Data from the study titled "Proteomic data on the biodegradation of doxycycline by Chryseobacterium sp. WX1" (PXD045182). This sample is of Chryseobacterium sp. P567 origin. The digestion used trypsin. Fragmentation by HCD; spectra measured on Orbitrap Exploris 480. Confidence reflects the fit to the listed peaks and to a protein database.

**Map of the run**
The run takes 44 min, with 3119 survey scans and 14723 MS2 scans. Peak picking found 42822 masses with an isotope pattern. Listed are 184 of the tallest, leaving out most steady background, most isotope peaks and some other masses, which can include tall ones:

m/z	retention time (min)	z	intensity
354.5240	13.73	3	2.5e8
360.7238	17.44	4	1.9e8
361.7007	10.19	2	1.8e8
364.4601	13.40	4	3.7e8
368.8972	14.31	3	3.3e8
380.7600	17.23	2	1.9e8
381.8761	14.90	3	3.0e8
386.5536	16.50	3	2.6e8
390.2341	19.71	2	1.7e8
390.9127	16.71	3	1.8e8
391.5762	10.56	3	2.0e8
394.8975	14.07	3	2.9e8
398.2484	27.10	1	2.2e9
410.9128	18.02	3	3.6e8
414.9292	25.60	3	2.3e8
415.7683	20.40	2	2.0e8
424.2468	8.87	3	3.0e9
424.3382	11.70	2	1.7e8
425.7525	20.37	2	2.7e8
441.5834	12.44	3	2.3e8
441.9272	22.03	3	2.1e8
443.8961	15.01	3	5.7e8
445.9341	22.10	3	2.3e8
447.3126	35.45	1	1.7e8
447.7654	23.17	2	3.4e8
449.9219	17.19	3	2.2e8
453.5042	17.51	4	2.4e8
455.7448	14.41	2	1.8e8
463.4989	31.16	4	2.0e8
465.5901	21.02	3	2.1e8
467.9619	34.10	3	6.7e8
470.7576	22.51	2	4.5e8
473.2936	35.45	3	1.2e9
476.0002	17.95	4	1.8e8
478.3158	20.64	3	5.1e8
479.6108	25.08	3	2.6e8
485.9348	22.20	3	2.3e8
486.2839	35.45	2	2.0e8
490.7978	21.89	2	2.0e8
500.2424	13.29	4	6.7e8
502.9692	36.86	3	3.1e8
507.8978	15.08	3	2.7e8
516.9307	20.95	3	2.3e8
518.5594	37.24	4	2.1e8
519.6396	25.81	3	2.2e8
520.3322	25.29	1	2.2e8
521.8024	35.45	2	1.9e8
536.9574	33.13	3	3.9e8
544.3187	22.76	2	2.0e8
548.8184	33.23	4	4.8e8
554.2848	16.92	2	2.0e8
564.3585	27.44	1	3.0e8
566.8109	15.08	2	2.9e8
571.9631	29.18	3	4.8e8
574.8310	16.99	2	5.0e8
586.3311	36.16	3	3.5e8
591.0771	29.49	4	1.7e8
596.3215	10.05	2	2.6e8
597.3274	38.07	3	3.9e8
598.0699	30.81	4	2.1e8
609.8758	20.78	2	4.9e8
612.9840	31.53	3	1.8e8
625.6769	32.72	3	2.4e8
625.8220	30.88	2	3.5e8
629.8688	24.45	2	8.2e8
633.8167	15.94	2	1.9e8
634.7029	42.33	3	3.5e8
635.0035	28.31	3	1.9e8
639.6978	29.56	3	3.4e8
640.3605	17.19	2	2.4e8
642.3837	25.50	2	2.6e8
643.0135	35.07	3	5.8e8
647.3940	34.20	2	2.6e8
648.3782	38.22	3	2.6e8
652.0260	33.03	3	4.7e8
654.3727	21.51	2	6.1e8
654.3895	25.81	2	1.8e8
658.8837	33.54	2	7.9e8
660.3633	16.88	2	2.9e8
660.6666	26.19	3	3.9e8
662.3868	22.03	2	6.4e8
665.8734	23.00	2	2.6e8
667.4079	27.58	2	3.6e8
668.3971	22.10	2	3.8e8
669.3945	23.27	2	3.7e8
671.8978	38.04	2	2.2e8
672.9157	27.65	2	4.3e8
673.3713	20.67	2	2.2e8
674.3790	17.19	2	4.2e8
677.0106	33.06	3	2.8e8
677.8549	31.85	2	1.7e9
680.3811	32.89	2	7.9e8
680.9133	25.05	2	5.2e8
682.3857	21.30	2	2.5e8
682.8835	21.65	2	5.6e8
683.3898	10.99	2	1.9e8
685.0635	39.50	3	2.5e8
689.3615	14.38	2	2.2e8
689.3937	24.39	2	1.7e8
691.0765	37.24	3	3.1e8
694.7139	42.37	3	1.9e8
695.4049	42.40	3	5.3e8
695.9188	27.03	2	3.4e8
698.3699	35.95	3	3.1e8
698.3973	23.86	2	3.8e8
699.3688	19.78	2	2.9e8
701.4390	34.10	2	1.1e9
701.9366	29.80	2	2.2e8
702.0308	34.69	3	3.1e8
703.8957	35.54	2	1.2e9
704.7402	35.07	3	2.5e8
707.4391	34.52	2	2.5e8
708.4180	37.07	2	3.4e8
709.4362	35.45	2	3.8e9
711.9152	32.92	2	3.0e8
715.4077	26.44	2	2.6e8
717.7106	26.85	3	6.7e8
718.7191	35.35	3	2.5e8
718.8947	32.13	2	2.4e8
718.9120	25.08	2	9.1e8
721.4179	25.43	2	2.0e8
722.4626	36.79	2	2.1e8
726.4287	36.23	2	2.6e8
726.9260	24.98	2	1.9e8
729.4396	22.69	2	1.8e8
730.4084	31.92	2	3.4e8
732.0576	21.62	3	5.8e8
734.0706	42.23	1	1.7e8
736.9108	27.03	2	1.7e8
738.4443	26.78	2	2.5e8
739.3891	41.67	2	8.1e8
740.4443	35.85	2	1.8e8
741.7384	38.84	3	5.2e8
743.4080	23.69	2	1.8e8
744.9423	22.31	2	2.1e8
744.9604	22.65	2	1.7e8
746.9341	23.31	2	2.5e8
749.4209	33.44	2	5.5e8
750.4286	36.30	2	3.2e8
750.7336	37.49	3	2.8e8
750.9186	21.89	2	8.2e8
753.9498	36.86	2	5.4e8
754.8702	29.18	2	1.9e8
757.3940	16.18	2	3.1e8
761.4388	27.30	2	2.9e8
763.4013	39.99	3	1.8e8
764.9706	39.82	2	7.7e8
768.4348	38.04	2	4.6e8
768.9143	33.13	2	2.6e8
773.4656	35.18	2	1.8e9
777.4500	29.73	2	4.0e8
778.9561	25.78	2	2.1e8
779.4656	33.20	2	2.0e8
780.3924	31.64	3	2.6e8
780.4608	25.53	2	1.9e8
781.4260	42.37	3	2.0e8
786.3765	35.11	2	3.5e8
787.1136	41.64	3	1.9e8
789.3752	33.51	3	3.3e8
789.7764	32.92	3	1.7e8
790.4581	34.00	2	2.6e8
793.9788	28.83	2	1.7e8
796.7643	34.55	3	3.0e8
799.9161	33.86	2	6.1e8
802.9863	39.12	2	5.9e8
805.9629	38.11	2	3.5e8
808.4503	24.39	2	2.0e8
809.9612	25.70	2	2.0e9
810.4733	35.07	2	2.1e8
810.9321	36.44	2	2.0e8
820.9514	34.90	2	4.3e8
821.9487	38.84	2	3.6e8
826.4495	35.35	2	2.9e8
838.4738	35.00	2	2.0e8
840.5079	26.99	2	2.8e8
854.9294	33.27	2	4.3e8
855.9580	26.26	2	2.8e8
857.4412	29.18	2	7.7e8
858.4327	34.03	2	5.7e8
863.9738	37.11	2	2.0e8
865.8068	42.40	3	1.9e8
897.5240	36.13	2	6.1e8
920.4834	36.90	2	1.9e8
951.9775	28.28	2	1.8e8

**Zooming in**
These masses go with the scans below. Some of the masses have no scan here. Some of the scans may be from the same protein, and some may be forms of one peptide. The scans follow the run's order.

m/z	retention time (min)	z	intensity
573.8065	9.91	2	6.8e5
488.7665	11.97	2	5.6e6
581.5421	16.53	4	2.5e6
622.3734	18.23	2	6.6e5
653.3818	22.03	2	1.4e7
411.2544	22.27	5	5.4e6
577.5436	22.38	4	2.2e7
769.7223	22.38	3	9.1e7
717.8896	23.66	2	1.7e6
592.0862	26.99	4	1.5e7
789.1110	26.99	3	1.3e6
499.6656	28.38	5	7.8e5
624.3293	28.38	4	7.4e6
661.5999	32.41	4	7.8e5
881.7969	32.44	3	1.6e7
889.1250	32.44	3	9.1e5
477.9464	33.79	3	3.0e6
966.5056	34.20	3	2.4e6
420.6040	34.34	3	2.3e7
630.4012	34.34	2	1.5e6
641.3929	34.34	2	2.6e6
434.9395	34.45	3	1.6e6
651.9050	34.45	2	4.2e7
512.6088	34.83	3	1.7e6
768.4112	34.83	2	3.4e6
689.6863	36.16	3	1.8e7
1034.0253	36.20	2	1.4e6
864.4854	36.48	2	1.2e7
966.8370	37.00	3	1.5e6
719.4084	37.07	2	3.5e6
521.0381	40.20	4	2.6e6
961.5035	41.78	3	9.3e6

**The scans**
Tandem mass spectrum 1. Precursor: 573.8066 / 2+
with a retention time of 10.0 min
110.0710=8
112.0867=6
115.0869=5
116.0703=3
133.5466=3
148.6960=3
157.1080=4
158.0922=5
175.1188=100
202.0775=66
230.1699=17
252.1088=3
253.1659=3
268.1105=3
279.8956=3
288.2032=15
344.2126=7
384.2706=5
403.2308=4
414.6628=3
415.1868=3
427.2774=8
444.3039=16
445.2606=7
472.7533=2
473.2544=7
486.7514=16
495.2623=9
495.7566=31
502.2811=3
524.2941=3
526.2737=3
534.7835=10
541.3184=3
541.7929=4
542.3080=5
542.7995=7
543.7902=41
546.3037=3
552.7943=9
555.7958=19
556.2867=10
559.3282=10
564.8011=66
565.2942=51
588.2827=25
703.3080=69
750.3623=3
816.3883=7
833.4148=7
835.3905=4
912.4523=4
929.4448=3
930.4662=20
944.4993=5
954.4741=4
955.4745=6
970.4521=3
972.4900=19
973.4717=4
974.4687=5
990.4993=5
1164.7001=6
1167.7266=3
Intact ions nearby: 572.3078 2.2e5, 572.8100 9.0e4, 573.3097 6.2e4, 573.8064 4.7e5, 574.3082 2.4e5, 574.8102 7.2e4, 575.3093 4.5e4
Peptide candidates: {"[+229.1629]-NEDDLRR": "95%"}
Fragment matches: imm R-NH3 at 112.0867; y1-H2O at 157.1080; y1-NH3 at 158.0922; y1 at 175.1188; cleaved tag at 230.1699; b1 at 344.2126; y3-NH3 at 427.2774; y3 at 444.3039; a2 at 445.2606; b2 at 473.2544; b6²⁺ at 486.7514; y4-H2O at 541.3184; y4-NH3 at 542.3080; y4 at 559.3282; parent-H2O²⁺ at 564.8011; parent-NH3²⁺ at 565.2942; b3 at 588.2827; b4 at 703.3080; b5 at 816.3883; a6 at 944.4993; b6-H2O at 954.4741; b6-NH3 at 955.4745; b6 at 972.4900

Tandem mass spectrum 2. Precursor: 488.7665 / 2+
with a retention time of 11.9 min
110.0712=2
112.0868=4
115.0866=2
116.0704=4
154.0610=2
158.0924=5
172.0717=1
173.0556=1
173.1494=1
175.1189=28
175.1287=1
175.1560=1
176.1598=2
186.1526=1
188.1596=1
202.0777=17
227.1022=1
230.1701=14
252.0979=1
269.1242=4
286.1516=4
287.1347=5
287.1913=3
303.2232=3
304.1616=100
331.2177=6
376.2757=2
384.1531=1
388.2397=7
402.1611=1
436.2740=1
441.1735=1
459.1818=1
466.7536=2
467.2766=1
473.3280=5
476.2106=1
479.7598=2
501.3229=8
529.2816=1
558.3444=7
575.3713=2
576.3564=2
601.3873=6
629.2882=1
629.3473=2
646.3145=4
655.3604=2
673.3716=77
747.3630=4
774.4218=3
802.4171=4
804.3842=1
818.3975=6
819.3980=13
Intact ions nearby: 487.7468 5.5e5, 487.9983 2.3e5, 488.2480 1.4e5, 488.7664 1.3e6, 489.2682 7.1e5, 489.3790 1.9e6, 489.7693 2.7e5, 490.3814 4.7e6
Peptide candidates: {"[+229.1629]-TGIGDER": "98%"}
Fragment matches: imm R-NH3 at 112.0868; y1-NH3 at 158.0924; int GD at 173.0556; y1 at 175.1189; cleaved tag at 230.1701; y2-H2O at 286.1516; y2-NH3 at 287.1347; a1 at 303.2232; y2 at 304.1616; b1 at 331.2177; b2 at 388.2397; y3-NH3 at 402.1611; y4-NH3 at 459.1818; a3 at 473.3280; y4 at 476.2106; parent-H2O²⁺ at 479.7598; b3 at 501.3229; b4 at 558.3444; y6-NH3 at 629.2882; y6 at 646.3145; b5-H2O at 655.3604; b5 at 673.3716; a6 at 774.4218; b6 at 802.4171

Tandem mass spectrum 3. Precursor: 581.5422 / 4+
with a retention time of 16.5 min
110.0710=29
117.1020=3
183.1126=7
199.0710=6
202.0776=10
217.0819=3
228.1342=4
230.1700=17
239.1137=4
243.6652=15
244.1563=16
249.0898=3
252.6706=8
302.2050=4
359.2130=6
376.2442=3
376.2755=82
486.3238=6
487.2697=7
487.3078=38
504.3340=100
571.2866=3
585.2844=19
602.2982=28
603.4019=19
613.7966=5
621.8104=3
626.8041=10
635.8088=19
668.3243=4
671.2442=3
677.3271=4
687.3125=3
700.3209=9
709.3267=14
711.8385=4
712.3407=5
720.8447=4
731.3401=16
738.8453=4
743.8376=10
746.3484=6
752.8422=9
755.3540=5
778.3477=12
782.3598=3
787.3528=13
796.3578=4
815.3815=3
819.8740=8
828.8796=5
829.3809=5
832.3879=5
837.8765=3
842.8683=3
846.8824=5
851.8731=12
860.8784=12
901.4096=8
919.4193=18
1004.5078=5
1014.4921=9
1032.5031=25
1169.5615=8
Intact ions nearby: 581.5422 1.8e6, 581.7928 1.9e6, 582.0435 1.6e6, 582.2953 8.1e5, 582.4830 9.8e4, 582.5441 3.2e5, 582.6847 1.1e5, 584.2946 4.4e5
Peptide candidates: {"[+229.1629]-EQDETSIHTM[+15.9949]SSEVQK[+229.1629]": "99%"}
Fragment matches: imm H at 110.0710; int SE-H2O at 199.0710; int SE at 217.0819; int VQ at 228.1342; cleaved tag at 230.1700; int HT at 239.1137; y2-NH3²⁺ at 244.1563; int TM[+15.9949] at 249.0898; y2²⁺ at 252.6706; y3²⁺ at 302.2050; b1 at 359.2130; y1 at 376.2755; y2-H2O at 486.3238; b2 at 487.2697; y2-NH3 at 487.3078; y2 at 504.3340; b8²⁺ at 585.2844; b3 at 602.2982; y3 at 603.4019; b9-H2O²⁺ at 626.8041; b9²⁺ at 635.8088; b10-H2O²⁺ at 700.3209; b10²⁺ at 709.3267; b4 at 731.3401; b11-H2O²⁺ at 743.8376; b11²⁺ at 752.8422; b12-H2O²⁺ at 787.3528; b12²⁺ at 796.3578; b5 at 832.3879; b13-H2O²⁺ at 851.8731; b13²⁺ at 860.8784; b6-H2O at 901.4096; b6 at 919.4193; a7 at 1004.5078; b7-H2O at 1014.4921; b7 at 1032.5031; b8 at 1169.5615

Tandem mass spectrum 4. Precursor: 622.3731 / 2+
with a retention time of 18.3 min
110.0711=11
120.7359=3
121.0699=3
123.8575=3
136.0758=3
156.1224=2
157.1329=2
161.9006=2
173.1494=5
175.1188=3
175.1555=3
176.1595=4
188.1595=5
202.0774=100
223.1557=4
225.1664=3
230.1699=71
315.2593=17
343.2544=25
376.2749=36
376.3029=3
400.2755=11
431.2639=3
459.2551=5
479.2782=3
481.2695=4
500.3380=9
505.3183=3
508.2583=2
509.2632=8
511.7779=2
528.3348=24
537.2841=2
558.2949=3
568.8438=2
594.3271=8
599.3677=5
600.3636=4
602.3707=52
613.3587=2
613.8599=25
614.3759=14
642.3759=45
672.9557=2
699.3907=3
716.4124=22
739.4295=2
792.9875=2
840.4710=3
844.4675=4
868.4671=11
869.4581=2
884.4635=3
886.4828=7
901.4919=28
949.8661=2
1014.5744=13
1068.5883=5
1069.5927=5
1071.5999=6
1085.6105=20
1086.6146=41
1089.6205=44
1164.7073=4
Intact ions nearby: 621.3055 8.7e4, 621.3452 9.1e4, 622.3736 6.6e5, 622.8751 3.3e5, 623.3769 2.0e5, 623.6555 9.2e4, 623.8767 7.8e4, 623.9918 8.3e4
Peptide candidates: {"[+229.1629]-LGQNPEK[+229.1629]": "99%"}
Fragment matches: cleaved tag at 230.1699; a1 at 315.2593; b1 at 343.2544; y1 at 376.2749; b2 at 400.2755; a3 at 500.3380; y2 at 505.3183; b3 at 528.3348; y3 at 602.3707; parent-NH3²⁺ at 613.8599; b4 at 642.3759; y4-NH3 at 699.3907; y4 at 716.4124; b5 at 739.4295; a6 at 840.4710; y5 at 844.4675; b6 at 868.4671; y6-NH3 at 884.4635; y6 at 901.4919

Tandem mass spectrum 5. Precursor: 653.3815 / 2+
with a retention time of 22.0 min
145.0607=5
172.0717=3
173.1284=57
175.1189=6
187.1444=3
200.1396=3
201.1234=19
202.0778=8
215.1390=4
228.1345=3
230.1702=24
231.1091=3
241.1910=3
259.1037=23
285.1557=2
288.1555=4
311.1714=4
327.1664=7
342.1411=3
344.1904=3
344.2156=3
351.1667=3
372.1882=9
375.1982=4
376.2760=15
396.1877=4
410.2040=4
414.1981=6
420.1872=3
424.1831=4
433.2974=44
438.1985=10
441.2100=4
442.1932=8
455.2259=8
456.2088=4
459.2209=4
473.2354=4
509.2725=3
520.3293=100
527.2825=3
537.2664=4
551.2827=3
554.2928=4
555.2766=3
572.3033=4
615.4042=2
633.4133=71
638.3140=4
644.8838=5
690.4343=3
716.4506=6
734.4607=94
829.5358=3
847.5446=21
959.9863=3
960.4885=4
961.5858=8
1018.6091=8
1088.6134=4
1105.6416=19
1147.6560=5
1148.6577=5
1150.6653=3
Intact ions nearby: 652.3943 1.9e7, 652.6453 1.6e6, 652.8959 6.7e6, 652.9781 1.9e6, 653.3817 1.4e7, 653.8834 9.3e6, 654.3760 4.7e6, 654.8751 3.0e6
Peptide candidates: {"TVSGNLTLSGK[+229.1629]": "99%"}
Fragment matches: int SG at 145.0607; int GN at 172.0717; a2 at 173.1284; int LT-CO at 187.1444; int NL-CO at 200.1396; b2 at 201.1234; int LT at 215.1390; int NL at 228.1345; cleaved tag at 230.1702; int SGN at 259.1037; int GNL at 285.1557; b3 at 288.1555; b4-H2O at 327.1664; int SGNL at 372.1882; y1 at 376.2760; y2 at 433.2974; b5-H2O at 441.2100; b5-NH3 at 442.1932; b5 at 459.2209; y3 at 520.3293; b6-H2O at 554.2928; b6-NH3 at 555.2766; b6 at 572.3033; y4-H2O at 615.4042; y4 at 633.4133; y5-H2O at 716.4506; y5 at 734.4607; y6-H2O at 829.5358; y6 at 847.5446; y7 at 961.5858; y8 at 1018.6091; y9-NH3 at 1088.6134; y9 at 1105.6416

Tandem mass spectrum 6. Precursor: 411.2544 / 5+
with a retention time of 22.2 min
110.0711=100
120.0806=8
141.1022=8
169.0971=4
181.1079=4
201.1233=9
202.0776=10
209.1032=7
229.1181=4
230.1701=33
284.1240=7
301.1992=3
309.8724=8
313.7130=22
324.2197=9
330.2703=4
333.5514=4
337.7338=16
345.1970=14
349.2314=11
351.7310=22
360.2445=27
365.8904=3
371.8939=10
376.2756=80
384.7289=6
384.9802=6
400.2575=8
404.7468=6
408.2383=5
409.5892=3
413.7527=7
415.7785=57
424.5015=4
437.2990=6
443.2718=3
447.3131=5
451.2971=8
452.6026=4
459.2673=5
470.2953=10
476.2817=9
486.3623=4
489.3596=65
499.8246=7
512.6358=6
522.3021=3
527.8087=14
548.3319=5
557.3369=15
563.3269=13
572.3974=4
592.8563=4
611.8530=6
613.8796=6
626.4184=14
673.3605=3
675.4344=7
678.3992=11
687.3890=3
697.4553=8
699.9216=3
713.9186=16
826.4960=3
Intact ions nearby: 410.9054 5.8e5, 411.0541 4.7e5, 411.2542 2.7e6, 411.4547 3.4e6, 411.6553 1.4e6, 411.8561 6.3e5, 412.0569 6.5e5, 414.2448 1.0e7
Peptide candidates: {"DK[+229.1629]K[+229.1629]PADLEAHLK[+229.1629]": "99%"}
Fragment matches: imm H at 110.0711; int PA-CO at 141.1022; int PA at 169.0971; int AH-CO at 181.1079; int DL-CO at 201.1233; int AH at 209.1032; int DL at 229.1181; cleaved tag at 230.1701; int PAD at 284.1240; b4³⁺ at 309.8724; y3²⁺ at 313.7130; b5³⁺ at 333.5514; y4²⁺ at 349.2314; b6³⁺ at 371.8939; y1 at 376.2756; y5-H2O²⁺ at 404.7468; y9³⁺ at 408.2383; b7³⁺ at 409.5892; y5²⁺ at 413.7527; b3²⁺ at 415.7785; b8³⁺ at 452.6026; y6²⁺ at 470.2953; b9³⁺ at 476.2817; y2 at 489.3596; b5²⁺ at 499.8246; y7²⁺ at 527.8087; b6-H2O²⁺ at 548.3319; b6²⁺ at 557.3369; y8²⁺ at 563.3269; y9²⁺ at 611.8530; b7²⁺ at 613.8796; y3 at 626.4184; b8²⁺ at 678.3992; y4 at 697.4553; b9²⁺ at 713.9186; y5 at 826.4960

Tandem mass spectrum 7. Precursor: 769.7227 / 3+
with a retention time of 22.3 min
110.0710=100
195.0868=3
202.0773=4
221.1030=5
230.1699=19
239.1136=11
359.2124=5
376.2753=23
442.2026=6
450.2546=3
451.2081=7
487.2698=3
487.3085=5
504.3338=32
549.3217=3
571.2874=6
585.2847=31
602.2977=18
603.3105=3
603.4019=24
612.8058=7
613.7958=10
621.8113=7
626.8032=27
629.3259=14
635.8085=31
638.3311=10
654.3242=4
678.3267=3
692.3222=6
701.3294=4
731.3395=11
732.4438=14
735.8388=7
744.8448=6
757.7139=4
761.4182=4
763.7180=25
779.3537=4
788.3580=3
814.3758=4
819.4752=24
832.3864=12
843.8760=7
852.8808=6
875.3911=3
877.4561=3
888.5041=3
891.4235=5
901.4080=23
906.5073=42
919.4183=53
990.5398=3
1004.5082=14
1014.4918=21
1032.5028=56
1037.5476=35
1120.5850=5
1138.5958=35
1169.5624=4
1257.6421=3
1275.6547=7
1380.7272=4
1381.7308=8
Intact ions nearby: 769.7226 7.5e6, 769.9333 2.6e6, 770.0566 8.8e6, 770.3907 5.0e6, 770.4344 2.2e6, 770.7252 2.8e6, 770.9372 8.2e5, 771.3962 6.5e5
Against scan 3, the neutral mass is about 15.99 Da lighter. The peaks in common include scan 3's b6, b7, b8, b8²⁺, b9²⁺, y1, y2 and y3. Shifted by that mass, divided by the ion's charge: scan 3's b10²⁺ to 701.3294, b11²⁺ to 744.8448, b12²⁺ to 788.3580, b13²⁺ to 852.8808.
Peptide candidates: {"[+229.1629]-EQDETSIHTMSSEVQK[+229.1629]": "99%"}
Fragment matches: imm H at 110.0710; int HT-H2O at 221.1030; cleaved tag at 230.1699; int HT at 239.1136; b1 at 359.2124; y1 at 376.2753; b2 at 487.2698; y2-NH3 at 487.3085; y2 at 504.3338; b8²⁺ at 585.2847; b3 at 602.2977; y3 at 603.4019; b9-H2O²⁺ at 626.8032; y9-H2O²⁺ at 629.3259; b9²⁺ at 635.8085; y9²⁺ at 638.3311; b10-H2O²⁺ at 692.3222; b10²⁺ at 701.3294; b4 at 731.3395; y4 at 732.4438; b11-H2O²⁺ at 735.8388; b11²⁺ at 744.8448; parent-H2O³⁺ at 763.7180; b12-H2O²⁺ at 779.3537; b12²⁺ at 788.3580; b5-H2O at 814.3758; y5 at 819.4752; b5 at 832.3864; b13-H2O²⁺ at 843.8760; b13²⁺ at 852.8808; y6-H2O at 888.5041; a6 at 891.4235; b6-H2O at 901.4080; y6 at 906.5073; b6 at 919.4183; a7 at 1004.5082; b7-H2O at 1014.4918; b7 at 1032.5028; y7 at 1037.5476; y8-H2O at 1120.5850; y8 at 1138.5958; b8 at 1169.5624; y9-H2O at 1257.6421; y9 at 1275.6547

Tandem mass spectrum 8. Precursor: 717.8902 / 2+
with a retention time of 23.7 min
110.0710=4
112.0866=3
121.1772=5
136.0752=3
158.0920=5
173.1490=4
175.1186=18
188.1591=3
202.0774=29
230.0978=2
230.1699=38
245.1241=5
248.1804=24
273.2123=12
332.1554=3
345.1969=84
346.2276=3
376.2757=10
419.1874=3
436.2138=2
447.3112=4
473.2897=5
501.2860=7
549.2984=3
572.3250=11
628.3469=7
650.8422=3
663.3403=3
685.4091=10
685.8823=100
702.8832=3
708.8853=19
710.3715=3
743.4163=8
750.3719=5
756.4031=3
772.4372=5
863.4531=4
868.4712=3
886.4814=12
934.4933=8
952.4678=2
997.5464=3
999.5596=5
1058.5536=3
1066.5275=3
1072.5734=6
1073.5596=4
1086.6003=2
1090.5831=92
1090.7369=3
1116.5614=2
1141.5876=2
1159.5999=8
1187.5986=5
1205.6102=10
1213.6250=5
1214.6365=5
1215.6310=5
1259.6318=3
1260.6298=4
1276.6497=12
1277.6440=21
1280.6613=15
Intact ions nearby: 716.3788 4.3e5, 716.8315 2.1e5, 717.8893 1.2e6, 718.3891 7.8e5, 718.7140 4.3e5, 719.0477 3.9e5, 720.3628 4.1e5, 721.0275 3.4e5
Peptide candidates: {"[+229.1629]-N[+0.9840]GVAISNLSSSR": "99%"}
Fragment matches: imm R-NH3 at 112.0866; y1-NH3 at 158.0920; y1 at 175.1186; cleaved tag at 230.1699; y2-NH3 at 245.1241; y3-NH3 at 332.1554; b1 at 345.1969; y4-NH3 at 419.1874; y4 at 436.2138; a3 at 473.2897; b3 at 501.2860; y5 at 549.2984; b4 at 572.3250; y6 at 663.3403; b5 at 685.4091; parent-H2O²⁺ at 708.8853; y7 at 750.3719; b6 at 772.4372; y8 at 863.4531; b7-H2O at 868.4712; b7 at 886.4814; y9 at 934.4933; b8 at 999.5596; y11-H2O at 1072.5734; y11-NH3 at 1073.5596; b9 at 1086.6003; y11 at 1090.5831

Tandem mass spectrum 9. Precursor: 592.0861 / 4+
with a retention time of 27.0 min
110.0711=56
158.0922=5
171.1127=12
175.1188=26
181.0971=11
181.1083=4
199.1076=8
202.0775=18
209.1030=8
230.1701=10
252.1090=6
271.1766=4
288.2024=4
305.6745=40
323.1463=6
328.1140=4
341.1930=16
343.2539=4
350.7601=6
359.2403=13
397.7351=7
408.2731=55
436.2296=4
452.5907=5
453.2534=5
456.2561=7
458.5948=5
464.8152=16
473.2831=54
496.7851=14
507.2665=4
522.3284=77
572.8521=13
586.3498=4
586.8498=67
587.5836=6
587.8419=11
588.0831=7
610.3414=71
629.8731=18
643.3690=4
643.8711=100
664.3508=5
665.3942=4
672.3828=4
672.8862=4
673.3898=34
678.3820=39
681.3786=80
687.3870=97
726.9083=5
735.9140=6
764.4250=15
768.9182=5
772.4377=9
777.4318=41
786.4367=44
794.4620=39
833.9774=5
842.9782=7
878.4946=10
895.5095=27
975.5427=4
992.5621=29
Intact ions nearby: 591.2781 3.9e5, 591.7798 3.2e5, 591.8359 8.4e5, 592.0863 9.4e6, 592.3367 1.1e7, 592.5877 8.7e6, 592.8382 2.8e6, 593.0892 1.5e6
Peptide candidates: {"[+229.1629]-IK[+229.1629]DLDENSPTLAHNAIR": "99%"}
Fragment matches: imm H at 110.0711; y1-NH3 at 158.0922; int PT-CO at 171.1127; y1 at 175.1188; int PT-H2O at 181.0971; int AH-CO at 181.1083; int PT at 199.1076; int AH at 209.1030; cleaved tag at 230.1701; int HN at 252.1090; y2-NH3 at 271.1766; y2 at 288.2024; y5²⁺ at 305.6745; int AHN at 323.1463; y6²⁺ at 341.1930; b1 at 343.2539; b2²⁺ at 350.7601; y3 at 359.2403; y7²⁺ at 397.7351; b3²⁺ at 408.2731; int LAHN at 436.2296; y4-NH3 at 456.2561; b4²⁺ at 464.8152; y4 at 473.2831; y9²⁺ at 496.7851; b5²⁺ at 522.3284; b6²⁺ at 586.8498; parent-H2O⁴⁺ at 587.5836; y5 at 610.3414; b7²⁺ at 643.8711; y6-NH3 at 664.3508; b8-H2O²⁺ at 678.3820; y6 at 681.3786; b8²⁺ at 687.3870; b9-H2O²⁺ at 726.9083; b9²⁺ at 735.9140; y7-NH3 at 777.4318; b10²⁺ at 786.4367; y7 at 794.4620; b11-H2O²⁺ at 833.9774; b11²⁺ at 842.9782; b12²⁺ at 878.4946; y8 at 895.5095; y9-NH3 at 975.5427; y9 at 992.5621

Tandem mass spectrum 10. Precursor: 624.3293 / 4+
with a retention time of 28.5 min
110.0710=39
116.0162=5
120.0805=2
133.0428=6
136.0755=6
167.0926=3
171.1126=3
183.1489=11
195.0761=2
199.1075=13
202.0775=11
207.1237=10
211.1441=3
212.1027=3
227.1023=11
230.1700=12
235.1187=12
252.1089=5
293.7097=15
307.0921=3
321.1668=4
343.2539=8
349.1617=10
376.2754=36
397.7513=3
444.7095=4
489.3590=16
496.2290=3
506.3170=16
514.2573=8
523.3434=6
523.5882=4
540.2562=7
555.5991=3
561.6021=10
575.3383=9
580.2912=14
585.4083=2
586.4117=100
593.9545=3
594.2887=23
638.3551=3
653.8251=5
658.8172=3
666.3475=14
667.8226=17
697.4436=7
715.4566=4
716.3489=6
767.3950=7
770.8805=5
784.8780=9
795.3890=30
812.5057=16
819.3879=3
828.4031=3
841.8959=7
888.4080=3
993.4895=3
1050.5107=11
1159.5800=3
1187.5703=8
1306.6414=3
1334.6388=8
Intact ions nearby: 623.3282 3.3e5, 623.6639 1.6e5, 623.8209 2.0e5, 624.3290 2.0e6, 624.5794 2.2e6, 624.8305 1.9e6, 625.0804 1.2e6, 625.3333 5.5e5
Peptide candidates: {"[+229.1629]-LYC[+57.0215]EPTGHFPHNPEPLK[+229.1629]": "99%"}
Fragment matches: imm H at 110.0710; imm F at 120.0805; imm C(cam) at 133.0428; imm Y at 136.0755; int PT-CO at 171.1126; int PL-CO at 183.1489; int PT at 199.1075; int PH-CO at 207.1237; int PL at 211.1441; int NP at 212.1027; int EP at 227.1023; cleaved tag at 230.1700; int PH at 235.1187; int HN at 252.1089; y3²⁺ at 293.7097; b1 at 343.2539; int PHN at 349.1617; y1 at 376.2754; y5-H2O²⁺ at 397.7513; y2 at 489.3590; int FPHN at 496.2290; b2 at 506.3170; b11³⁺ at 523.5882; int PTGHF at 540.2562; b12³⁺ at 561.6021; y3 at 586.4117; b13³⁺ at 593.9545; b8²⁺ at 594.2887; a3 at 638.3551; b9-H2O²⁺ at 658.8172; b3 at 666.3475; b9²⁺ at 667.8226; y4-H2O at 697.4436; y4 at 715.4566; b10²⁺ at 716.3489; a4 at 767.3950; b11²⁺ at 784.8780; b4 at 795.3890; y5 at 812.5057; b12²⁺ at 841.8959; b6 at 993.4895; b7 at 1050.5107; a8 at 1159.5800; b8 at 1187.5703; a9 at 1306.6414; b9 at 1334.6388

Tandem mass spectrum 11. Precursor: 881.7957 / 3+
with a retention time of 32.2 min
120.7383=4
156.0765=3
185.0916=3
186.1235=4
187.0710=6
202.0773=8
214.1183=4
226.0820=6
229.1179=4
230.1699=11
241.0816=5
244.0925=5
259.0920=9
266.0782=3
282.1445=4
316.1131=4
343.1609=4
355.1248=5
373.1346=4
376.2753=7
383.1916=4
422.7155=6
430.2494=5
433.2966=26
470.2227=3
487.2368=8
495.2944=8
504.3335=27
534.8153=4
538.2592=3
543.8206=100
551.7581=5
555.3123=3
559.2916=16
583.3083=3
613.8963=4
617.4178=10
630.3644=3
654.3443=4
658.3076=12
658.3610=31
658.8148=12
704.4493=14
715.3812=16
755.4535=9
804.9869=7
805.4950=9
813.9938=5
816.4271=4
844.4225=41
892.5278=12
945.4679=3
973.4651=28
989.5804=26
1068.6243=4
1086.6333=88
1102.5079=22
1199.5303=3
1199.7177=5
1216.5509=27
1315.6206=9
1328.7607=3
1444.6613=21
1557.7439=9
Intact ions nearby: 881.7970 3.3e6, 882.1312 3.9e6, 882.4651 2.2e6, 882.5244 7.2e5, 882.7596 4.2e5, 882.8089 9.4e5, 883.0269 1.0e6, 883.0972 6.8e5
Peptide candidates: {"[+229.1629]-AEEVGEEENVELPPSTSLAGK[+229.1629]": "99%"}
Fragment matches: int PS at 185.0916; int NV-CO at 186.1235; int GE at 187.0710; int NV at 214.1183; int EN-H2O at 226.0820; int EV at 229.1179; cleaved tag at 230.1699; int EE-H2O at 241.0816; int EN at 244.0925; int EE at 259.0920; int PPS at 282.1445; int GEE at 316.1131; int ENV at 343.1609; int EEN-H2O at 355.1248; int EEN at 373.1346; y1 at 376.2753; int PPST at 383.1916; b2 at 430.2494; y2 at 433.2966; int PPSTS at 470.2227; y8²⁺ at 495.2944; y3 at 504.3335; y9-H2O²⁺ at 534.8153; y9²⁺ at 543.8206; b3 at 559.2916; int PPSTSL at 583.3083; y4 at 617.4178; a4 at 630.3644; b4 at 658.3610; y5 at 704.4493; b5 at 715.3812; y6 at 805.4950; a6 at 816.4271; b6 at 844.4225; y7 at 892.5278; a7 at 945.4679; b7 at 973.4651; y8 at 989.5804; y9-H2O at 1068.6243; y9 at 1086.6333; b8 at 1102.5079; b9-NH3 at 1199.5303; y10 at 1199.7177; b9 at 1216.5509; b10 at 1315.6206; y11 at 1328.7607; b11 at 1444.6613; b12 at 1557.7439

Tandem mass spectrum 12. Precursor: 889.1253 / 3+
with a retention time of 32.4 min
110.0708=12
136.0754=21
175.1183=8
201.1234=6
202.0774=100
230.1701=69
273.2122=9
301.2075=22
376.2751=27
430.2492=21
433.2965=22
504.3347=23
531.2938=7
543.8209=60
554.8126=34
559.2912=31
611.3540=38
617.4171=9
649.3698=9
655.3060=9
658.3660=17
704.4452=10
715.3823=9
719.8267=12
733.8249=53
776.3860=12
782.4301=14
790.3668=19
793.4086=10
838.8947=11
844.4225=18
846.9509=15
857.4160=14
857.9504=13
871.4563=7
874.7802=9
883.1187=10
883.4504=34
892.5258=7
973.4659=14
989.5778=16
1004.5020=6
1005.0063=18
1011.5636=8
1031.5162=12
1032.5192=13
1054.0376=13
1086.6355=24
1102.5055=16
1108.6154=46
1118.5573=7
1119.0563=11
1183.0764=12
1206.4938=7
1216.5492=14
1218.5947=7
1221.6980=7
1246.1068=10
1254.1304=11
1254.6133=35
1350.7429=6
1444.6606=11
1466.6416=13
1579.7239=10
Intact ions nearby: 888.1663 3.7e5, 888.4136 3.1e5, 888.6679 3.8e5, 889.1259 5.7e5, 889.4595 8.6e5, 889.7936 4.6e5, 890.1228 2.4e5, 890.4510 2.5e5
Peptide candidates: not identified

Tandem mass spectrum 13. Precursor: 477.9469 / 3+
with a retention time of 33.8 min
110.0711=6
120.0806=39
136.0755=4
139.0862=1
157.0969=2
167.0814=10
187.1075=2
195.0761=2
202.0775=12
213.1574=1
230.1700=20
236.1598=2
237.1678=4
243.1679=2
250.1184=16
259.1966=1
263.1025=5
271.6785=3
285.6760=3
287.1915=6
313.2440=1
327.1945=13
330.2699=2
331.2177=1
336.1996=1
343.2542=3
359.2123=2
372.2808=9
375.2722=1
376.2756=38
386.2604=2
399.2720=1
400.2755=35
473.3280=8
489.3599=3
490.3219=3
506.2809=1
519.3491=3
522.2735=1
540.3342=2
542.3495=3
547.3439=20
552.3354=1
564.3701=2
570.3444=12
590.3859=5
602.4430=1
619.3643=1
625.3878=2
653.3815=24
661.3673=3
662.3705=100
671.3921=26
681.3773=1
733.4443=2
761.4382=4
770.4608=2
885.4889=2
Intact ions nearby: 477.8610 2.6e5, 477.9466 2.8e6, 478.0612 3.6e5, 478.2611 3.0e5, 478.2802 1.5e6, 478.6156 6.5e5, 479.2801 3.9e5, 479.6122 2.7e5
Peptide candidates: {"[+229.1629]-GIFDVES[-18.0106]PK[+229.1629]": "85%"}
Fragment matches: imm F at 120.0806; int S[-18.0106]P-CO at 139.0862; int S[-18.0106]P at 167.0814; cleaved tag at 230.1700; y2²⁺ at 237.1678; a1 at 259.1966; int FD at 263.1025; y3²⁺ at 271.6785; b1 at 287.1915; y4-H2O²⁺ at 327.1945; y4²⁺ at 336.1996; a2 at 372.2808; y1 at 376.2756; b2 at 400.2755; y2 at 473.3280; a3 at 519.3491; y3 at 542.3495; b3 at 547.3439; y4-H2O at 653.3815; b4 at 662.3705; y4 at 671.3921; a5 at 733.4443; b5 at 761.4382; y5 at 770.4608; y6 at 885.4889

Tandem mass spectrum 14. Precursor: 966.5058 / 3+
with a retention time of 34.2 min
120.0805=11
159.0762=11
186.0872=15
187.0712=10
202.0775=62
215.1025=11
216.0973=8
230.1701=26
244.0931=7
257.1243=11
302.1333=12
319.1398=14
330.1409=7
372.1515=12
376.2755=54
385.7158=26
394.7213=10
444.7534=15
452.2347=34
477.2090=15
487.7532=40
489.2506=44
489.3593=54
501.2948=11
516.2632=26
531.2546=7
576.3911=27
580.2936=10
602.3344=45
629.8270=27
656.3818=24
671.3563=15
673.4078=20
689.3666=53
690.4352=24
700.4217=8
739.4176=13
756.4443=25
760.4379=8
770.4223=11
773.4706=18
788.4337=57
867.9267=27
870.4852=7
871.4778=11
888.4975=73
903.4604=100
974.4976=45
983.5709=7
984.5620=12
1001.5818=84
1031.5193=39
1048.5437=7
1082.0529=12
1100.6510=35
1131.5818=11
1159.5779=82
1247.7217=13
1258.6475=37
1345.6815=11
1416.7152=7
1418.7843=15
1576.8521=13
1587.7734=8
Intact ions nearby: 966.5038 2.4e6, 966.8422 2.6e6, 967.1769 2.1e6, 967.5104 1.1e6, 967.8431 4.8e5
Peptide candidates: {"[+229.1629]-SGDISVDAGQVAAGN[+0.9840]FIIDM[+15.9949]NSIK[+229.1629]": "65%", "[+229.1629]-SGDISVDAGQVAAGNFIIDM[+15.9949]NSIK[+229.1629] at M+1": "25%"}
Fragment matches under the best match: imm F at 120.0805; int DA-CO at 159.0762; int GQ at 186.0872; int DA at 187.0712; int VD at 215.1025; cleaved tag at 230.1701; int DAG at 244.0931; int AGQ at 257.1243; int SVD at 302.1333; int DAGQ at 372.1515; y1 at 376.2755; b3 at 489.2506; y2 at 489.3593; y3 at 576.3911; b4 at 602.3344; b5-H2O at 671.3563; y4-NH3 at 673.4078; b5 at 689.3666; y4 at 690.4352; a6 at 760.4379; b6-H2O at 770.4223; y5-CH4SO at 773.4706; b6 at 788.4337; y6-CH4SO at 888.4975; b7 at 903.4604; b8 at 974.4976; y7-CH4SO at 1001.5818; b9 at 1031.5193; y7-NH3 at 1048.5437; a10 at 1131.5818; b10 at 1159.5779; b11 at 1258.6475

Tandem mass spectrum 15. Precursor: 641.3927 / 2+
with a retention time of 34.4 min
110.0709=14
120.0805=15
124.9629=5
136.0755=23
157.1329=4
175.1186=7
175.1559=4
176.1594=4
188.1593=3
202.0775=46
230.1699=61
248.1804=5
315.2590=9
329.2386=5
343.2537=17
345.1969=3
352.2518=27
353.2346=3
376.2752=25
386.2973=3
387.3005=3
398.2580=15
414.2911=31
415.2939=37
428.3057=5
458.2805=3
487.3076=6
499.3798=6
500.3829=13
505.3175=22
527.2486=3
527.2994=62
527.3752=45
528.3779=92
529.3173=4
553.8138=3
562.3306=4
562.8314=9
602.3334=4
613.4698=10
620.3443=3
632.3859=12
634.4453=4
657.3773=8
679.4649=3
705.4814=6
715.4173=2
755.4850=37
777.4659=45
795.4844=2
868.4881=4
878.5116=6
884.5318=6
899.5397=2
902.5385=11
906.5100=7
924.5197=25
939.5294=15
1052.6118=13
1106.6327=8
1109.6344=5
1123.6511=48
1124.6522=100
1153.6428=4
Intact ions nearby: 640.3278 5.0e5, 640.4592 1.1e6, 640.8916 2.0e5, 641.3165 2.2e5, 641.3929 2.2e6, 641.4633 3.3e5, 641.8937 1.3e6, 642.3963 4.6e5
Peptide candidates: {"[+229.1629]-LALIDEK[+229.1629] and a sodium ion in place of a proton (+21.982 Da), position not fixed by the fragments": "80%", "[+229.1629]-IALLDEK[+229.1629] + a sodium ion in place of a proton (+21.982 Da) (site open)": "10%"}
Fragment matches under the best match: cleaved tag at 230.1699; a1 at 315.2590; b1 at 343.2537; y1 at 376.2752; a2 at 386.2973; b2 at 414.2911; a3 at 499.3798; y2 at 527.2994; b3 at 527.3752; parent-H2O²⁺ at 632.3859; b5 at 755.4850; y5 at 868.4881; a6 at 878.5116; b6 at 906.5100; y6 at 939.5294

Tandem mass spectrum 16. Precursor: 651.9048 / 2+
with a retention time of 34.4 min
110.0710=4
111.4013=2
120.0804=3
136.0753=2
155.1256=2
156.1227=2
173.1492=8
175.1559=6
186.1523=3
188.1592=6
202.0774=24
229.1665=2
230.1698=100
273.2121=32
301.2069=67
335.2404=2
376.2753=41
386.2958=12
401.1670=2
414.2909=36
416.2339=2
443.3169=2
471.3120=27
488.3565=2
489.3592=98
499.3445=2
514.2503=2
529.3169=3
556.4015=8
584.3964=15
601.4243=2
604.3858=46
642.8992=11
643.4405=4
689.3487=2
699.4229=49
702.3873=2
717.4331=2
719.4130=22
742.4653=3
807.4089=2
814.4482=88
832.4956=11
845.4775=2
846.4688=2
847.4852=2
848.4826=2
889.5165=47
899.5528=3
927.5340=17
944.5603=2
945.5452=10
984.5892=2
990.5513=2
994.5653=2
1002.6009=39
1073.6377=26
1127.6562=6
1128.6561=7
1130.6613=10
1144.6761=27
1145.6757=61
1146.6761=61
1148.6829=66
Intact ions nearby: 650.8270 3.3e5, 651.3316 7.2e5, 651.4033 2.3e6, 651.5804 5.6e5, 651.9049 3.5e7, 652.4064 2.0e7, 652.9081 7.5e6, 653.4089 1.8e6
Peptide candidates: {"[+229.1629]-ALGLDDLK[+229.1629]": "99%"}
Fragment matches: cleaved tag at 230.1698; a1 at 273.2121; b1 at 301.2069; y1 at 376.2753; a2 at 386.2958; int GLDD at 401.1670; b2 at 414.2909; a3 at 443.3169; b3 at 471.3120; y2 at 489.3592; a4 at 556.4015; b4 at 584.3964; y3 at 604.3858; parent-H2O²⁺ at 642.8992; b5 at 699.4229; y4-NH3 at 702.3873; y4 at 719.4130; b6 at 814.4482; y5 at 832.4956; y6 at 889.5165; b7 at 927.5340; y7-H2O at 984.5892; y7 at 1002.6009

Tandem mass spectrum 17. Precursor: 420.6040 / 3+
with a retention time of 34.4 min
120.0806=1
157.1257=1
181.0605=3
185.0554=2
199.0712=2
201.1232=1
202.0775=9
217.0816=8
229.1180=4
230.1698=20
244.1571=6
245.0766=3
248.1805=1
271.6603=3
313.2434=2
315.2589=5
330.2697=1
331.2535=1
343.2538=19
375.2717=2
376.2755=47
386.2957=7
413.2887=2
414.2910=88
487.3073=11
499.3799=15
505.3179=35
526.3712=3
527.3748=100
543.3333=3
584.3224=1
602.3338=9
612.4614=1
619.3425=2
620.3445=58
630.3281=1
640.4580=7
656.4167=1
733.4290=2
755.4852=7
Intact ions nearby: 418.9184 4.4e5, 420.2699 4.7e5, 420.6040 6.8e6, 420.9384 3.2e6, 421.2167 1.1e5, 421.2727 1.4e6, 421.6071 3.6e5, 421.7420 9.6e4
Peptide candidates: {"[+229.1629]-LALIDEK[+229.1629]": "90%", "[+229.1629]-IALLDEK[+229.1629]": "10%"}
Fragment matches under the best match: int ID-CO at 201.1232; int DE-CO at 217.0816; int ID at 229.1180; cleaved tag at 230.1698; y2-H2O²⁺ at 244.1571; int DE at 245.0766; a1 at 315.2589; b1 at 343.2538; y1 at 376.2755; a2 at 386.2957; b2 at 414.2910; y2-H2O at 487.3073; a3 at 499.3799; y2 at 505.3179; b3 at 527.3748; y3-H2O at 602.3338; a4 at 612.4614; y3 at 620.3445; b4 at 640.4580; y4 at 733.4290; b5 at 755.4852

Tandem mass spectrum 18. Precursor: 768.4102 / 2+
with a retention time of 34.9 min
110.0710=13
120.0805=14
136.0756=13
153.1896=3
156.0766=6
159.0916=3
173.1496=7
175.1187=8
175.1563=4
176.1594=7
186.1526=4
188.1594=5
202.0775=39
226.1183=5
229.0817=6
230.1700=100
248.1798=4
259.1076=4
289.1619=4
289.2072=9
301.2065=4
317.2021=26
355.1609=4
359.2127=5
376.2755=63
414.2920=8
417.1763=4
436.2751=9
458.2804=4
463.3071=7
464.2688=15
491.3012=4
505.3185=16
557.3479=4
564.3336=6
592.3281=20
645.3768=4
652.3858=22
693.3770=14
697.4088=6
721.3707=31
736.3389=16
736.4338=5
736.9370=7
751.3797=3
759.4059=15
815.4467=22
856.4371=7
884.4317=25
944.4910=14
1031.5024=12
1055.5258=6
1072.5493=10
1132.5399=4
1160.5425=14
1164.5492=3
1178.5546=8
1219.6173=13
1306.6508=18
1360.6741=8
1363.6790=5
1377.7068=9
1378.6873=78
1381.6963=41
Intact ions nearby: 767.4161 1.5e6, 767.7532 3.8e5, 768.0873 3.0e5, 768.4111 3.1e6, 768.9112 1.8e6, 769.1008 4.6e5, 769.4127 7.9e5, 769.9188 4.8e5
Peptide candidates: {"[+229.1629]-SFQEYFEK[+229.1629]": "99%"}
Fragment matches: imm F at 120.0805; imm Y at 136.0756; cleaved tag at 230.1700; a1 at 289.2072; b1 at 317.2021; y1 at 376.2755; a2 at 436.2751; b2 at 464.2688; y2 at 505.3185; a3 at 564.3336; b3 at 592.3281; y3 at 652.3858; a4 at 693.3770; b4 at 721.3707; parent-H2O²⁺ at 759.4059; y4 at 815.4467; a5 at 856.4371; b5 at 884.4317; y5 at 944.4910; b6 at 1031.5024; y6-NH3 at 1055.5258; y6 at 1072.5493; b7 at 1160.5425; y7 at 1219.6173

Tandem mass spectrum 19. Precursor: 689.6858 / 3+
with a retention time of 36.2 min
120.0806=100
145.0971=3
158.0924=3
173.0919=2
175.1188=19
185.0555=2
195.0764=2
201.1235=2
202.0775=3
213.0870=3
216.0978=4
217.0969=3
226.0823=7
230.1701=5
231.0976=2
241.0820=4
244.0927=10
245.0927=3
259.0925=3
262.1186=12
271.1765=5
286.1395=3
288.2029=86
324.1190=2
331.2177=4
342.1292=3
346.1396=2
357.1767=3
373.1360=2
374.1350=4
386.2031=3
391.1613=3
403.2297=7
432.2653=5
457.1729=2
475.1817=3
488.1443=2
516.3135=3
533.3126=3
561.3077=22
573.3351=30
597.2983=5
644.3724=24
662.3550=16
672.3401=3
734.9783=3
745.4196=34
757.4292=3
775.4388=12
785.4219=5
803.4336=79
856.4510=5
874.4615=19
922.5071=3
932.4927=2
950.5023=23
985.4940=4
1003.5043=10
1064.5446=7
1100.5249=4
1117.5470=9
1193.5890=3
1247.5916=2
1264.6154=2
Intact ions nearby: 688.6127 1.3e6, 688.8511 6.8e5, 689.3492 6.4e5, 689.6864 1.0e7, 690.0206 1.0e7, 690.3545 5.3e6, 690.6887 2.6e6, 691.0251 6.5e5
Peptide candidates: {"[+229.1629]-TTEEIFNEETAGLDIR": "99%"}
Fragment matches: imm F at 120.0806; int TA-CO at 145.0971; y1-NH3 at 158.0924; int TA at 173.0919; y1 at 175.1188; int TE-H2O at 213.0870; int NE-CO at 216.0978; int NE-H2O at 226.0823; cleaved tag at 230.1701; int TE at 231.0976; int EE-H2O at 241.0820; int NE at 244.0927; int EE at 259.0925; int FN at 262.1186; y2-NH3 at 271.1765; int GLD at 286.1395; y2 at 288.2029; b1 at 331.2177; int AGLD at 357.1767; int NEE at 373.1360; y3-NH3 at 386.2031; int FNE at 391.1613; y3 at 403.2297; b2 at 432.2653; y4 at 516.3135; a3 at 533.3126; b3 at 561.3077; y5 at 573.3351; y6 at 644.3724; b4-H2O at 672.3401; y7 at 745.4196; a5 at 775.4388; b5-H2O at 785.4219; b5 at 803.4336; y8-H2O at 856.4510; y8 at 874.4615; a6 at 922.5071; b6-H2O at 932.4927; b6 at 950.5023; y9-H2O at 985.4940; y9 at 1003.5043; b7 at 1064.5446; y10-NH3 at 1100.5249; y10 at 1117.5470; b8 at 1193.5890; y11-NH3 at 1247.5916; y11 at 1264.6154

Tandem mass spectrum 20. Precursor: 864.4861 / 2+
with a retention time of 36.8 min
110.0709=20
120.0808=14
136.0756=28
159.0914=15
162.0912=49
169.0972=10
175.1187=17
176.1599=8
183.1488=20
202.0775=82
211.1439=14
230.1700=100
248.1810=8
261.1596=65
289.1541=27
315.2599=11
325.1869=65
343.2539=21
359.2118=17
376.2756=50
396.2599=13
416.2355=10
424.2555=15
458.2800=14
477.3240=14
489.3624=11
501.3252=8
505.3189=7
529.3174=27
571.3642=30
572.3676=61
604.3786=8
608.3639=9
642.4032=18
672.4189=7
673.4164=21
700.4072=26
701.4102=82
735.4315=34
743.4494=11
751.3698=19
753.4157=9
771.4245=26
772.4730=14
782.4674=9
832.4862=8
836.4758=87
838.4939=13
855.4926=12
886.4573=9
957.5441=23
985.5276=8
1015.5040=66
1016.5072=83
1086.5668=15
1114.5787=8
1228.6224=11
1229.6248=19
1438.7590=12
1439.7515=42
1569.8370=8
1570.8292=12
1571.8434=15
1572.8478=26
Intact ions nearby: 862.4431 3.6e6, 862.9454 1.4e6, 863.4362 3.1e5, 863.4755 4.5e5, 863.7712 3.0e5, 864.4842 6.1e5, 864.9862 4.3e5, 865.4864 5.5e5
Peptide candidates: {"[+229.1629]-EGLITVDYMTK[+229.1629]": "99%"}
Fragment matches: imm Y at 136.0756; cleaved tag at 230.1700; b1 at 359.2118; y1 at 376.2756; b2 at 416.2355; y2 at 477.3240; a3 at 501.3252; b3 at 529.3174; y3 at 608.3639; b4 at 642.4032; b5 at 743.4494; y4-H2O at 753.4157; y4 at 771.4245; y5 at 886.4573; b7 at 957.5441; y6 at 985.5276; y7 at 1086.5668

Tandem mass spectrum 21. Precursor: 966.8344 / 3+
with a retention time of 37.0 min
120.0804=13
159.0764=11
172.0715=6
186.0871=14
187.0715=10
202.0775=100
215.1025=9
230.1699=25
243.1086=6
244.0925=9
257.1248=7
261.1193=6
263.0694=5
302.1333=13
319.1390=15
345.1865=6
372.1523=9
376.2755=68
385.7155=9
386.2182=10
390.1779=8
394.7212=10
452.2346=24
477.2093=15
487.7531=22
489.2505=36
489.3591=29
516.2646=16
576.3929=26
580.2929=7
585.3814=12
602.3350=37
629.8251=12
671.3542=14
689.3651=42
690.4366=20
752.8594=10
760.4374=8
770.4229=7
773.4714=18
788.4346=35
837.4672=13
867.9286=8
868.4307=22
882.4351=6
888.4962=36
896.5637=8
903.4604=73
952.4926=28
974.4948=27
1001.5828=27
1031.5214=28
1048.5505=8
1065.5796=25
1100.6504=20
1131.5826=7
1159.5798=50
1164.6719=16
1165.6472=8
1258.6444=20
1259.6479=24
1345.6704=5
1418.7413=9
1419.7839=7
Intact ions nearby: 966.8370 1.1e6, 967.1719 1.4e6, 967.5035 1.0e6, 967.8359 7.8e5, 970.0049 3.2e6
Peptide candidates: {"[+229.1629]-SGDISVDAGQVAAGN[+0.9840]FIIDM[+15.9949]NSIK[+229.1629] at M+1": "85%"}
Fragment matches: imm F at 120.0804; int DA-CO at 159.0764; int GQ at 186.0871; int DA at 187.0715; int VD at 215.1025; cleaved tag at 230.1699; int DAG at 244.0925; int AGQ at 257.1248; int DM[+15.9949] at 263.0694; int SVD at 302.1333; int DAGQ at 372.1523; y1 at 376.2755; b3 at 489.2505; y2 at 489.3591; y3 at 576.3929; b4 at 602.3350; b5-H2O at 671.3542; b5 at 689.3651; y4 at 690.4366; a6 at 760.4374; b6-H2O at 770.4229; y5-CH4SO at 773.4714; b6 at 788.4346; y5 at 837.4672; y6-CH4SO at 888.4962; b7 at 903.4604; y6 at 952.4926; b8 at 974.4948; y7-CH4SO at 1001.5828; b9 at 1031.5214; y7-NH3 at 1048.5505; y7 at 1065.5796; a10 at 1131.5826; b10 at 1159.5798; b11 at 1258.6444; b11 M+1 at 1259.6479

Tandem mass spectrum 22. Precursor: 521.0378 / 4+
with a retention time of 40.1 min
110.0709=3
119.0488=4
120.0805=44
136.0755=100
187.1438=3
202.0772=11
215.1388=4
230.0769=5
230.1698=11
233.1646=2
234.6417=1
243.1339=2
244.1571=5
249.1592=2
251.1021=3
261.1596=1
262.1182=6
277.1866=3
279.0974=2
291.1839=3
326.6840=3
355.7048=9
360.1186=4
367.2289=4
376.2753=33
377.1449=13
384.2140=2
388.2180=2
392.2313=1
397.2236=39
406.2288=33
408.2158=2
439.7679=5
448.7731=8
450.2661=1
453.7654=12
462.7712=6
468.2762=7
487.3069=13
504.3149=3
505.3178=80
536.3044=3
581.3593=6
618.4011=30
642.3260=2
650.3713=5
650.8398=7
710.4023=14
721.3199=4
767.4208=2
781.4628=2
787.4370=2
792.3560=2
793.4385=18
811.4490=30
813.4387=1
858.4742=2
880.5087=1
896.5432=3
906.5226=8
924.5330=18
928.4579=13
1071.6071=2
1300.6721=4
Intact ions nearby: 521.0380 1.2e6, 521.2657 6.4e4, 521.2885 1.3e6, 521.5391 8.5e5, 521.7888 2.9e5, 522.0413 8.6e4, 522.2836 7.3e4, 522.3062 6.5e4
Peptide candidates: {"[+229.1629]-HTLETIFNDYIEK[+229.1629]": "99%"}
Fragment matches: imm H at 110.0709; imm F at 120.0805; imm Y at 136.0755; int TL-CO at 187.1438; int TL at 215.1388; int ND at 230.0769; cleaved tag at 230.1698; int IF-CO at 233.1646; b2²⁺ at 234.6417; int LE at 243.1339; y2-H2O²⁺ at 244.1571; int DY-CO at 251.1021; int IF at 261.1596; int FN at 262.1182; int DY at 279.0974; b3²⁺ at 291.1839; b4²⁺ at 355.7048; b1 at 367.2289; y1 at 376.2753; int FND at 377.1449; b5-H2O²⁺ at 397.2236; b5²⁺ at 406.2288; b2-H2O at 450.2661; b6-H2O²⁺ at 453.7654; b6²⁺ at 462.7712; b2 at 468.2762; y2-H2O at 487.3069; y2 at 505.3178; b7²⁺ at 536.3044; b3 at 581.3593; y3 at 618.4011; b9-NH3²⁺ at 642.3260; b9²⁺ at 650.8398; b4 at 710.4023; y4 at 781.4628; b5-H2O at 793.4385; b5 at 811.4490; a6 at 896.5432; b6-H2O at 906.5226; b6 at 924.5330; b7 at 1071.6071; b9 at 1300.6721

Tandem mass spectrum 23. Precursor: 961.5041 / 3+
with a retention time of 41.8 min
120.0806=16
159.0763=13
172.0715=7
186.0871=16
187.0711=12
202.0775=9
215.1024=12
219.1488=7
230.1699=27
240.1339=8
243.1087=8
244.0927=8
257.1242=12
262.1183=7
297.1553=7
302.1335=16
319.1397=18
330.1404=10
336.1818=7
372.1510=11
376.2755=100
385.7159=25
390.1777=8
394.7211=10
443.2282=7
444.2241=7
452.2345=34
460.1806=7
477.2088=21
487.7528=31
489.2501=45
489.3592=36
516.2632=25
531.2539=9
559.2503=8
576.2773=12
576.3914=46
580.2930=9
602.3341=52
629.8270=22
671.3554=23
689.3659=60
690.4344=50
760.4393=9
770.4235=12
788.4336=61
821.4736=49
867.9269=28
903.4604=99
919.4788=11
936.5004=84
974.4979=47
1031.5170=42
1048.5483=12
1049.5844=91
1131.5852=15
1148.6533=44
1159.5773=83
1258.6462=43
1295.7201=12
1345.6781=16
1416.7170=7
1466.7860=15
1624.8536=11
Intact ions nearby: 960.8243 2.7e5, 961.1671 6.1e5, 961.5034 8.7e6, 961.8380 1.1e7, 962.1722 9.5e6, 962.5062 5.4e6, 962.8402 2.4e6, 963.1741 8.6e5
Peptide candidates: {"[+229.1629]-SGDISVDAGQVAAGN[+0.9840]FIIDMNSIK[+229.1629] at M+1": "90%"}
Fragment matches: imm F at 120.0806; int DA-CO at 159.0763; int GQ at 186.0871; int DA at 187.0711; int VD at 215.1024; cleaved tag at 230.1699; int DAG at 244.0927; int AGQ at 257.1242; int SVD at 302.1335; int DAGQ at 372.1510; y1 at 376.2755; b3 at 489.2501; y2 at 489.3592; y3 at 576.3914; b4 at 602.3341; b5-H2O at 671.3554; b5 at 689.3659; y4 at 690.4344; a6 at 760.4393; b6-H2O at 770.4235; b6 at 788.4336; y5 at 821.4736; b7 at 903.4604; y6-NH3 at 919.4788; y6 at 936.5004; b8 at 974.4979; b9 at 1031.5170; y7 at 1049.5844; y20-H2O²⁺ at 1131.5852; b10 at 1159.5773; b11 at 1258.6462

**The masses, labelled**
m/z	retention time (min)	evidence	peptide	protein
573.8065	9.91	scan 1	[+229.1629]-NEDDLRR	Type VI secretion system contractile sheath protein TssC (A0A0N0IU16)
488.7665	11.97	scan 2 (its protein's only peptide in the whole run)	[+229.1629]-TGIGDER	VWFA domain-containing protein (A0A411DKX5) (rests on one peptide)
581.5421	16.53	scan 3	[+229.1629]-EQDETSIHTM[+15.9949]SSEVQK[+229.1629]	Phosphoribosylformylglycinamidine synthase (A0A411DIW3)
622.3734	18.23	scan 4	[+229.1629]-LGQNPEK[+229.1629]	Phosphoribosylformylglycinamidine synthase (A0A411DIW3)
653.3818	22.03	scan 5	TVSGNLTLSGK[+229.1629]	YceI family protein (A0A411DHL6)
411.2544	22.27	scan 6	DK[+229.1629]K[+229.1629]PADLEAHLK[+229.1629]	YceI family protein (A0A411DHL6)
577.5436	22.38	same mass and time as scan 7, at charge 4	[+229.1629]-EQDETSIHTMSSEVQK[+229.1629]	Phosphoribosylformylglycinamidine synthase (A0A411DIW3)
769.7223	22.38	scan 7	[+229.1629]-EQDETSIHTMSSEVQK[+229.1629]	Phosphoribosylformylglycinamidine synthase (A0A411DIW3)
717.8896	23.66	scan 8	[+229.1629]-N[+0.9840]GVAISNLSSSR	a variant or close relative of Phosphoglucosamine mutase (A0A0N0ZUZ3)
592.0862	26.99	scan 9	[+229.1629]-IK[+229.1629]DLDENSPTLAHNAIR	Phosphoribosylformylglycinamidine synthase (A0A411DIW3)
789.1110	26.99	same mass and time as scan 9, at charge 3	[+229.1629]-IK[+229.1629]DLDENSPTLAHNAIR	Phosphoribosylformylglycinamidine synthase (A0A411DIW3)
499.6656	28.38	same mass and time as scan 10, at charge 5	[+229.1629]-LYC[+57.0215]EPTGHFPHNPEPLK[+229.1629]	Phosphoglucosamine mutase (A0A0N0ZUZ3)
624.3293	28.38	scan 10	[+229.1629]-LYC[+57.0215]EPTGHFPHNPEPLK[+229.1629]	Phosphoglucosamine mutase (A0A0N0ZUZ3)
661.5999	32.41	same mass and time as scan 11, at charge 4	[+229.1629]-AEEVGEEENVELPPSTSLAGK[+229.1629]	Type VI secretion system contractile sheath protein TssC (A0A0N0IU16)
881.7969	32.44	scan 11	[+229.1629]-AEEVGEEENVELPPSTSLAGK[+229.1629]	Type VI secretion system contractile sheath protein TssC (A0A0N0IU16)
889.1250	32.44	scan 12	unlabelled	-
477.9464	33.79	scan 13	[+229.1629]-GIFDVES[-18.0106]PK[+229.1629]	Phosphoribosylformylglycinamidine synthase (A0A411DIW3)
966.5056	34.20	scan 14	[+229.1629]-SGDISVDAGQVAAGN[+0.9840]FIIDM[+15.9949]NSIK[+229.1629] (uncertain)	YceI family protein (A0A411DHL6)
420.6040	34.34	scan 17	[+229.1629]-LALIDEK[+229.1629]	Phosphoglucosamine mutase (A0A0N0ZUZ3)
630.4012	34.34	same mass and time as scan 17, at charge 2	[+229.1629]-LALIDEK[+229.1629]	Phosphoglucosamine mutase (A0A0N0ZUZ3)
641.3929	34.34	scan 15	[+229.1629]-LALIDEK[+229.1629] with a sodium ion in place of a proton (+21.982 Da) (unlocalised) (I or L uncertain)	Phosphoglucosamine mutase (A0A0N0ZUZ3)
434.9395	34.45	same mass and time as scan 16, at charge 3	[+229.1629]-ALGLDDLK[+229.1629]	Phosphoribosylformylglycinamidine synthase (A0A411DIW3)
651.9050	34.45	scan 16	[+229.1629]-ALGLDDLK[+229.1629]	Phosphoribosylformylglycinamidine synthase (A0A411DIW3)
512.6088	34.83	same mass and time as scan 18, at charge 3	[+229.1629]-SFQEYFEK[+229.1629]	Phosphoribosylformylglycinamidine synthase (A0A411DIW3)
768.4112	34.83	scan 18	[+229.1629]-SFQEYFEK[+229.1629]	Phosphoribosylformylglycinamidine synthase (A0A411DIW3)
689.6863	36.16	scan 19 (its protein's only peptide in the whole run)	[+229.1629]-TTEEIFNEETAGLDIR	3'-phosphate/5'-hydroxy nucleic acid ligase (A0A411DQJ7) (rests on one peptide)
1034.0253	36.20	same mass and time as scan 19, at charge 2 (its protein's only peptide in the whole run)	[+229.1629]-TTEEIFNEETAGLDIR	3'-phosphate/5'-hydroxy nucleic acid ligase (A0A411DQJ7) (rests on one peptide)
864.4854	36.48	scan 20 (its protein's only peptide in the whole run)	[+229.1629]-EGLITVDYMTK[+229.1629]	Amino acid adenylation domain-containing protein (A0A411DRQ5) (rests on one peptide)
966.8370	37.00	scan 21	[+229.1629]-SGDISVDAGQVAAGN[+0.9840]FIIDM[+15.9949]NSIK[+229.1629] at M+1	YceI family protein (A0A411DHL6)
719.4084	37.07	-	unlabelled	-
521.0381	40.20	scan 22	[+229.1629]-HTLETIFNDYIEK[+229.1629]	Phosphoribosylformylglycinamidine synthase (A0A411DIW3)
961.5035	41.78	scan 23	[+229.1629]-SGDISVDAGQVAAGN[+0.9840]FIIDMNSIK[+229.1629] at M+1	YceI family protein (A0A411DHL6)

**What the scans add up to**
- Scans 1 and 11: 2 peptides of Type VI secretion system contractile sheath protein TssC (AOB46_20800, A0A0N0IU16, Chryseobacterium indologenes). These scans cover residues 258-278 and 377-383 of its 454 residues.
- Scans 3, 4, 7, 9, 13, 16, 18 and 22: 7 peptides of Phosphoribosylformylglycinamidine synthase (EU348_03130, A0A411DIW3, Chryseobacterium indologenes). These scans cover residues 13-21, 182-189, 238-250, 456-471, 729-743 and 1090-1106 of its 1231 residues.
- Scans 5, 6, 14, 21 and 23: 3 peptides of YceI family protein (EU348_01150, A0A411DHL6, Chryseobacterium indologenes). These scans cover residues 74-97, 107-118 and 155-165 of its 225 residues.
- Scans 8, 10, 15 and 17: 3 peptides of Phosphoglucosamine mutase (AOB46_14050, A0A0N0ZUZ3, Chryseobacterium indologenes) or of its close relatives.